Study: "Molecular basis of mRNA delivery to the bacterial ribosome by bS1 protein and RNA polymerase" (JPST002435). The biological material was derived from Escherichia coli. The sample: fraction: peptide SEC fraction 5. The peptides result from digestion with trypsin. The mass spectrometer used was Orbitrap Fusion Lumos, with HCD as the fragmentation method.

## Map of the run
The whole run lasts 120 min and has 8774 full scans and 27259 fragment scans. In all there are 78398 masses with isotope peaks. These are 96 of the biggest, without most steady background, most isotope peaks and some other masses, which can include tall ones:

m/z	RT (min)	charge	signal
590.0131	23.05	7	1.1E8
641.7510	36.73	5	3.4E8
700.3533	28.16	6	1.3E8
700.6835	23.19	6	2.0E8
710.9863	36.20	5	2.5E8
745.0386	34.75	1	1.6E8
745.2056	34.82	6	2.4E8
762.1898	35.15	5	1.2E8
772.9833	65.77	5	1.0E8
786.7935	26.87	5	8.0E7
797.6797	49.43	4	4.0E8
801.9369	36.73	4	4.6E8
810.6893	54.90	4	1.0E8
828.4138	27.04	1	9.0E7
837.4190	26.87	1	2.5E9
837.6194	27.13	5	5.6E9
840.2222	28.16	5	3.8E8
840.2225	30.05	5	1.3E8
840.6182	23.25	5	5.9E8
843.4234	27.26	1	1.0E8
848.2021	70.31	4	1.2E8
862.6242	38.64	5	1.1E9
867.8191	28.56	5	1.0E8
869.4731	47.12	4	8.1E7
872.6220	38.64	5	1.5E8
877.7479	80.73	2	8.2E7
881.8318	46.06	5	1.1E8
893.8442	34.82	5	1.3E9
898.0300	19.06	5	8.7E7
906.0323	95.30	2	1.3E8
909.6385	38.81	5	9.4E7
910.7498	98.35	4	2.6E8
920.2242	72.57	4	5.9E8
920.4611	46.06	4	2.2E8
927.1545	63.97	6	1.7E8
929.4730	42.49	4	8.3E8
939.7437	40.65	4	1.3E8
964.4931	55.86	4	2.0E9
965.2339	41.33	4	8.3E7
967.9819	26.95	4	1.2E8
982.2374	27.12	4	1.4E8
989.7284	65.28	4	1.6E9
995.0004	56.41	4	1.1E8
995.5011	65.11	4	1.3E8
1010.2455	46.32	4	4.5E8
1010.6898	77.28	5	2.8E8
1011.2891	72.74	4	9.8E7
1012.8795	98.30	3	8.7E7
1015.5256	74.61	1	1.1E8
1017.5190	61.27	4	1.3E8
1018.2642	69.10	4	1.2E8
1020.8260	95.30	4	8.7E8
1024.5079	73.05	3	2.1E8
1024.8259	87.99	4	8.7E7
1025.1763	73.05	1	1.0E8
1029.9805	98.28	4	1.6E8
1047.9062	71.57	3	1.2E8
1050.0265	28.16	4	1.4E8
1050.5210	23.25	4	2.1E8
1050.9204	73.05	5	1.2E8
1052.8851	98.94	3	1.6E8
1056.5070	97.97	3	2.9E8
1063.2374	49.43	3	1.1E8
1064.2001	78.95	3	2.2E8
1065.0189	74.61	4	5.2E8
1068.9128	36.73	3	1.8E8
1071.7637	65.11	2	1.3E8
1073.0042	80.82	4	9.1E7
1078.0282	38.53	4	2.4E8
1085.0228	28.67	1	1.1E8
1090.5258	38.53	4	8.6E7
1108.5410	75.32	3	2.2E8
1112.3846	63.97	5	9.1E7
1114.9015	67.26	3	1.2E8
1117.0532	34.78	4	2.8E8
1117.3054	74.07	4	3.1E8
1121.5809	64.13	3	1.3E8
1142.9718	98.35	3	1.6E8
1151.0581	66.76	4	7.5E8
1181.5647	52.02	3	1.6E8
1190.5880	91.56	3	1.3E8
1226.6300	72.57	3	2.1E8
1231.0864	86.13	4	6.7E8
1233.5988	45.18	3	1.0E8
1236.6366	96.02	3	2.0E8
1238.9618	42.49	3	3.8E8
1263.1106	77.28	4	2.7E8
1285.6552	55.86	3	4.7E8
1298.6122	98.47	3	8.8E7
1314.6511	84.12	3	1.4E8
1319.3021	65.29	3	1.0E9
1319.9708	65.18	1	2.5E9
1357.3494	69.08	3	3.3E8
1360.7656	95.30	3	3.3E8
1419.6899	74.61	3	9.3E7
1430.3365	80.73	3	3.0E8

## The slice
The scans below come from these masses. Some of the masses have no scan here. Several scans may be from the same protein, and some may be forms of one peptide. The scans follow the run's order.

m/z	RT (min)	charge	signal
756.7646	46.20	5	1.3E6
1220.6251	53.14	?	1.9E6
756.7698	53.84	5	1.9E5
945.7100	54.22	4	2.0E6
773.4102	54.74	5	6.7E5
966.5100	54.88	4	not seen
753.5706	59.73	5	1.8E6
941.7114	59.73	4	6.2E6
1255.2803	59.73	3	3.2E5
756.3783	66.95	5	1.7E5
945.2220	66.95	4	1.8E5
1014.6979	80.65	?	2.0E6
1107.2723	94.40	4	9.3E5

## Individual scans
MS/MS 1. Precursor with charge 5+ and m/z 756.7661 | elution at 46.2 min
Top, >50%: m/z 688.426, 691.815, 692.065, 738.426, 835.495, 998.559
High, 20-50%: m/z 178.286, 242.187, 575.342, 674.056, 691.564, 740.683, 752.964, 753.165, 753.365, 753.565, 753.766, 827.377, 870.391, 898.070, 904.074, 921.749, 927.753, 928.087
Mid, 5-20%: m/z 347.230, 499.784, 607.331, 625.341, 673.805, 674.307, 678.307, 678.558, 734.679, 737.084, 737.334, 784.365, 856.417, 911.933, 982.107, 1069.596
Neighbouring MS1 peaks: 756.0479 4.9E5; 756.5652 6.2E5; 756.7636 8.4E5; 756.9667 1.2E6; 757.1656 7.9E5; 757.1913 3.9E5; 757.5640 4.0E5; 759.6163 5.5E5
Ranking:
* KINTDC[+57.0215]DKTDGFVITHGTDTMEETAYFLDLTVK as its M+1 isotope | strong
From: L-asparaginase 2 (ansB, P00805)
Fragment annotation: 347.230 y3, 575.342 y5, 688.426 y6, 835.495 y7, 998.559 y8, 499.784 y8++, 1069.596 y9, 242.187 b2, 740.683 b20+++, 784.365 b21+++, 827.377 b22+++, 870.391 b23+++, 904.074 b24+++, 927.753 b25+++, 982.107 b26+++, 752.964 precursor-H2O^5, 753.165 precursor-NH3^5, 753.365 precursor-NH3^5 iso1, 753.565 precursor-NH3^5 iso2, 753.766 precursor-NH3^5 iso3, 928.087 b25+++ iso1

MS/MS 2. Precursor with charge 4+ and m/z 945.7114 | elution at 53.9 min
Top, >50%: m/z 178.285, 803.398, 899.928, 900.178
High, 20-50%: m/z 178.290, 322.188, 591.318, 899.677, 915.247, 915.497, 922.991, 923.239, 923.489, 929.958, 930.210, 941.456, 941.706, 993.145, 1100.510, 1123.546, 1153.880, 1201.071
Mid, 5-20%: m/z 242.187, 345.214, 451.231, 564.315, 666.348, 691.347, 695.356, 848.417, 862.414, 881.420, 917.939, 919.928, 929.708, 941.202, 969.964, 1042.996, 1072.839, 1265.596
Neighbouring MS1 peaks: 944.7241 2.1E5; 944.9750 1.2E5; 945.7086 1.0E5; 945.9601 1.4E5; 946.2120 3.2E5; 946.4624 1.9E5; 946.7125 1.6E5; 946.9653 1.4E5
Ranking:
* IAHELMADLEKETVDFVDNYDGTEKIPDVM[+15.9949]PTK | strong
From: DNA gyrase subunit A (gyrA, P0AES4)
Fragment annotation: 345.214 y3, 591.318 y5, 803.398 y7, 666.348 y12++, 862.414 y15++, 919.928 y16++, 1042.996 y18++, 1100.510 y19++, 1072.839 y28+++, 899.677 y31++++, 322.188 b3, 451.231 b4, 564.315 b5, 695.356 b6, 881.420 b8, 1123.546 b10, 848.417 b15++, 993.145 b26+++, 929.708 precursor-CH4SO++++, 941.202 precursor-H2O++++, 941.456 precursor-NH3++++, 899.928 y31++++ iso1, 900.178 y31++++ iso2, 929.958 precursor-CH4SO++++ iso1, 930.210 precursor-CH4SO++++ iso2, 941.706 precursor-NH3++++ iso1

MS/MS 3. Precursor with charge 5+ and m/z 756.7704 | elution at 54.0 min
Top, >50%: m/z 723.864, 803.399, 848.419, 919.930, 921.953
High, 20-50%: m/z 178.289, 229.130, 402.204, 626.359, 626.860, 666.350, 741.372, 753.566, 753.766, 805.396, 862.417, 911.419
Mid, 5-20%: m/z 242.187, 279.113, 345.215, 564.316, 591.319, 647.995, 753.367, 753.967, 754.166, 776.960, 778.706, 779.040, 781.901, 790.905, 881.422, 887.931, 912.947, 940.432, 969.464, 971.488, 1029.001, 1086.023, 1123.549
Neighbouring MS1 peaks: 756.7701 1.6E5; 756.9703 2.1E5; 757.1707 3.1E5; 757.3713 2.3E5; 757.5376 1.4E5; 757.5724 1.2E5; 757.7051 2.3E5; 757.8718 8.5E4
The same neutral mass as scan 2, at another charge and at about the same time. The peaks in common include that scan's b10, b15++, y3, y5, y7, y12++, y15++ and y16++.
Ranking:
* IAHELMADLEKETVDFVDNYDGTEKIPDVM[+15.9949]PTK | strong
From: DNA gyrase subunit A (gyrA, P0AES4)
Fragment annotation: 345.215 y3, 591.319 y5, 803.399 y7, 402.204 y7++, 666.350 y12++, 723.864 y13++, 805.396 y14++, 862.417 y15++, 919.930 y16++, 969.464 y17++, 564.316 b5, 881.422 b8, 1123.549 b10, 741.372 b13++, 790.905 b14++, 848.419 b15++, 921.953 b16++, 971.488 b17++, 647.995 b17+++, 1029.001 b18++, 1086.023 b19++, 778.706 b20+++, 887.931 y16-CH4SO++, 911.419 y16-NH3++, 781.901 b14-H2O++, 912.947 b16-H2O++, 753.367 precursor-NH3^5, 242.187 int(KI), 753.566 precursor-NH3^5 iso1, 753.766 precursor-NH3^5 iso2, 753.967 precursor-NH3^5 iso3, 779.040 b20+++ iso1

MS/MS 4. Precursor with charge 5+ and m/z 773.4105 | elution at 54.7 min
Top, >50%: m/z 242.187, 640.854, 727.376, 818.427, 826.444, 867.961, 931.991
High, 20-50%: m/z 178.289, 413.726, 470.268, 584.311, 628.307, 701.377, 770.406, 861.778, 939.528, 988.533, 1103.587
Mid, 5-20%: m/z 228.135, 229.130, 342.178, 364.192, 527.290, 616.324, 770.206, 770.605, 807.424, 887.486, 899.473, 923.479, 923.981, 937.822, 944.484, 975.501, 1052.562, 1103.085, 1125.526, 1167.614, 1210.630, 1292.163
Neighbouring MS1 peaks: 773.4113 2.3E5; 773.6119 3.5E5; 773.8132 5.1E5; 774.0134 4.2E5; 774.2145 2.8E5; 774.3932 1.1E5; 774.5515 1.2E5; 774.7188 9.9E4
Ranking:
* RDAVGEVVLNNLYSQTQLQVSFGINMVALHHGQPK | very strong
From: DNA gyrase subunit A (gyrA, P0AES4)
Fragment annotation: 887.486 y8, 616.324 y11++, 701.377 y13++, 818.427 y15++, 867.961 y16++, 931.991 y17++, 988.533 y18++, 1052.562 y19++, 1103.085 y20++, 1210.630 y22++, 807.424 y22+++, 1292.163 y23++, 861.778 y23+++, 899.473 y24+++, 975.501 y26+++, 628.307 b6, 727.376 b7, 364.192 b7++, 826.444 b8, 413.726 b8++, 939.528 b9, 470.268 b9++, 527.290 b10++, 1167.614 b11, 584.311 b11++, 640.854 b12++, 944.484 b17++, 923.479 y17-NH3++, 228.135 int(LN), 342.178 int(LNN), 923.981 y17-NH3++ iso1, 1103.587 y20++ iso1

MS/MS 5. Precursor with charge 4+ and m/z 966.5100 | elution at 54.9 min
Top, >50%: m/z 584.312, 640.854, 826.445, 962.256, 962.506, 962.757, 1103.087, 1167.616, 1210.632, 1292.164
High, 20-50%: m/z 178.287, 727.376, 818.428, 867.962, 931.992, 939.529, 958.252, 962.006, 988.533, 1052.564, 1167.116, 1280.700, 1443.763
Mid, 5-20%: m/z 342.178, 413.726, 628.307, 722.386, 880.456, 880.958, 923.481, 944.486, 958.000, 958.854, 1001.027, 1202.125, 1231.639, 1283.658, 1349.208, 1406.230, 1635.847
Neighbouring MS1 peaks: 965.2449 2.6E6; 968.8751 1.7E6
Same neutral mass as scan 4, in a different charge state and at about the same time. The peaks in common include that scan's y15++, y16++, y17++, y18++, y19++, y20++, y22++ and y23++.
Ranking:
* RDAVGEVVLNNLYSQTQLQVSFGINMVALHHGQPK | strong
From: DNA gyrase subunit A (gyrA, P0AES4)
Fragment annotation: 1231.639 y11, 1635.847 y15, 818.428 y15++, 867.962 y16++, 931.992 y17++, 988.533 y18++, 1052.564 y19++, 1103.087 y20++, 1167.116 y21++, 1210.632 y22++, 1292.164 y23++, 628.307 b6, 727.376 b7, 826.445 b8, 413.726 b8++, 939.529 b9, 1167.616 b11, 584.312 b11++, 1280.700 b12, 640.854 b12++, 1443.763 b13, 722.386 b13++, 880.456 b16++, 944.486 b17++, 1001.027 b18++, 923.481 y17-NH3++, 1202.125 y22-NH3++, 1283.658 y23-NH3++, 962.006 precursor-H2O++++, 962.256 precursor-NH3++++, 342.178 int(LNN), 880.958 b16++ iso1, 962.506 precursor-NH3++++ iso1, 962.757 precursor-NH3++++ iso2

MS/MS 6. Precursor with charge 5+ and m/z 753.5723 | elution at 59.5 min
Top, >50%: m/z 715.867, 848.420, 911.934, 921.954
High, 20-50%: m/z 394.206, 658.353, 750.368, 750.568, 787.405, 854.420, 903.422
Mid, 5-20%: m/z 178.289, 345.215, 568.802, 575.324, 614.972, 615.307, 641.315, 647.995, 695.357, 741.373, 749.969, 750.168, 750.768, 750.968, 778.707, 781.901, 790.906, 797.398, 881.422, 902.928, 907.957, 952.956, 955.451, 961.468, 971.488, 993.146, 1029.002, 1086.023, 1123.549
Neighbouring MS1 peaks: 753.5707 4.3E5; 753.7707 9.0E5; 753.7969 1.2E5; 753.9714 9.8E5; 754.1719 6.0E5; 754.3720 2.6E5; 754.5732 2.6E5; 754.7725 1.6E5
Compared with scan 3, this peptide measures about 15.99 Da lighter. Recurring here: scan 3's b15++, b16++, b17++, b17+++, b18++, b19++, b20+++ and y3. Shifted by that mass, divided by the ion's charge: scan 3's y5 to 575.324, y7 to 787.405, y7++ to 394.206, y12++ to 658.353, y13++ to 715.867.
Ranking:
* IAHELMADLEKETVDFVDNYDGTEKIPDVMPTK | very strong
From: DNA gyrase subunit A (gyrA, P0AES4)
Fragment annotation: 345.215 y3, 575.324 y5, 787.405 y7, 394.206 y7++, 658.353 y12++, 715.867 y13++, 797.398 y14++, 854.420 y15++, 911.934 y16++, 961.468 y17++, 641.315 y17+++, 695.357 b6, 881.422 b8, 1123.549 b10, 741.373 b13++, 790.906 b14++, 848.420 b15++, 921.954 b16++, 614.972 b16+++, 971.488 b17++, 647.995 b17+++, 1029.002 b18++, 1086.023 b19++, 778.707 b20+++, 955.451 b25+++, 993.146 b26+++, 902.928 y16-H2O++, 903.422 y16-NH3++, 952.956 y17-NH3++, 781.901 b14-H2O++, 749.969 precursor-H2O^5, 750.168 precursor-NH3^5, 615.307 b16+++ iso1, 750.368 precursor-NH3^5 iso1, 750.568 precursor-NH3^5 iso2, 750.768 precursor-NH3^5 iso3

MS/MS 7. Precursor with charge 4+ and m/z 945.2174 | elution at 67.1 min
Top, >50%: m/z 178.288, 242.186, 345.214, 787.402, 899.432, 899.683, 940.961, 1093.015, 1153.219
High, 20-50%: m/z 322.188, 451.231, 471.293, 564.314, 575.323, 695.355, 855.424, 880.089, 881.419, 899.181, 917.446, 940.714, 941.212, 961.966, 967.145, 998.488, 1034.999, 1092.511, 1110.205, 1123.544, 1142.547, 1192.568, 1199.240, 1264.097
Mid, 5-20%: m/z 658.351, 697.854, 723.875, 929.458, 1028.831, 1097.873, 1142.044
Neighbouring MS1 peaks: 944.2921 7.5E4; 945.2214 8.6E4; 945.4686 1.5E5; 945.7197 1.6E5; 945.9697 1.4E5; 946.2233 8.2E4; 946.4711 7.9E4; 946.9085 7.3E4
Against scan 6, this peptide measures about 14.02 Da heavier. Shared peaks include scan 6's b6, b8, b10, y3, y5, y7 and y12++. Moved by the same mass, divided by the ion's charge: scan 6's b15++ to 855.424.
Ranking:
* IAHELMADLEKE[+14.0157]TVDFVDNYDGTEKIPDVMPTK | strong
From: DNA gyrase subunit A (gyrA, P0AES4)
Fragment annotation: 345.214 y3, 575.323 y5, 787.402 y7, 658.351 y12++, 1034.999 y18++, 1092.511 y19++, 1142.044 y20++, 1192.568 y21++, 1264.097 y22++, 899.181 y31++++, 322.188 b3, 451.231 b4, 564.314 b5, 695.355 b6, 881.419 b8, 1123.544 b10, 697.854 b12++, 855.424 b15++, 940.714 precursor-H2O++++, 940.961 precursor-NH3++++, 242.186 int(KI), 899.432 y31++++ iso1, 899.683 y31++++ iso2, 941.212 precursor-NH3++++ iso1, 1093.015 y19++ iso1, 1142.547 y20++ iso1

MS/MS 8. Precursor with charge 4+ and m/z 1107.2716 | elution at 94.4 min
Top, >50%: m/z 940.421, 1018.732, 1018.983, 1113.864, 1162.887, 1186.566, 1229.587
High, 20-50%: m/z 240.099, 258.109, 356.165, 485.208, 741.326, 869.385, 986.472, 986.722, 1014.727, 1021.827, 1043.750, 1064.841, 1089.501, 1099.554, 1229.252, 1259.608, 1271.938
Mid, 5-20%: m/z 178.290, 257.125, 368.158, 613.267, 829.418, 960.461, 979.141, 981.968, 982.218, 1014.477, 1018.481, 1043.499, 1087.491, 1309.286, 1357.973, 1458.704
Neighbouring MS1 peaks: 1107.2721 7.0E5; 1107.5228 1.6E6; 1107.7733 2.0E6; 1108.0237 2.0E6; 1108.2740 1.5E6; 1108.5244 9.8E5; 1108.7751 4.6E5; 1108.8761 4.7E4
Ranking:
* C[+39.9949]IVEQQQAFFEQGEEYMKPMVLADIAQAVEMHESTISR | weak
From: RNA polymerase sigma-54 factor (rpoN, P24255), if the peptide is right
Fragment annotation: 829.418 y7, 960.461 y8, 1089.501 y9, 1259.608 y11, 1458.704 y13, 1099.554 y20++, 979.141 y26+++, 1021.827 y27+++, 1064.841 y28+++, 1113.864 y29+++, 1162.887 y30+++, 1186.566 y31+++, 1229.252 y32+++, 1271.938 y33+++, 1018.481 y35++++, 356.165 b3, 485.208 b4, 613.267 b5, 741.326 b6, 869.385 b7, 940.421 b8, 1087.491 b9, 240.099 int(EQ-H2O), 257.125 int(QQ), 258.109 int(EQ), 1018.732 y35++++ iso1, 1018.983 y35++++ iso2, 1229.587 y32+++ iso1

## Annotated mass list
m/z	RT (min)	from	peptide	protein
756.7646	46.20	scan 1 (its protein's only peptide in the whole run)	KINTDC[+57.0215]DKTDGFVITHGTDTMEETAYFLDLTVK as its M+1 isotope	ansB (rests on one peptide)
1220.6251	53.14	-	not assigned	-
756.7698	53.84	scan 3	IAHELMADLEKETVDFVDNYDGTEKIPDVM[+15.9949]PTK	gyrA
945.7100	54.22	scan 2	IAHELMADLEKETVDFVDNYDGTEKIPDVM[+15.9949]PTK	gyrA
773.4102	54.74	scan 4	RDAVGEVVLNNLYSQTQLQVSFGINMVALHHGQPK	gyrA
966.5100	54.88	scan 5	RDAVGEVVLNNLYSQTQLQVSFGINMVALHHGQPK	gyrA
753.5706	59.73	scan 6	IAHELMADLEKETVDFVDNYDGTEKIPDVMPTK	gyrA
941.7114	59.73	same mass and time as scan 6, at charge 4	IAHELMADLEKETVDFVDNYDGTEKIPDVMPTK	gyrA
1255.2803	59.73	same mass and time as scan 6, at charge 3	IAHELMADLEKETVDFVDNYDGTEKIPDVMPTK	gyrA
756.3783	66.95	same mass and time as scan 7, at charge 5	IAHELMADLEKE[+14.0157]TVDFVDNYDGTEKIPDVMPTK	gyrA
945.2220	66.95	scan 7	IAHELMADLEKE[+14.0157]TVDFVDNYDGTEKIPDVMPTK	gyrA
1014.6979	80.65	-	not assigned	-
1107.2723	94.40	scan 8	C[+39.9949]IVEQQQAFFEQGEEYMKPMVLADIAQAVEMHESTISR (only a guess)	rpoN, if the peptide is right

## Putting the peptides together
- Scans 2, 3, 4, 5, 6 and 7: 2 peptides of DNA gyrase subunit A (gyrA, P0AES4). These scans cover residues 130-162 and 309-343 of its 875 residues.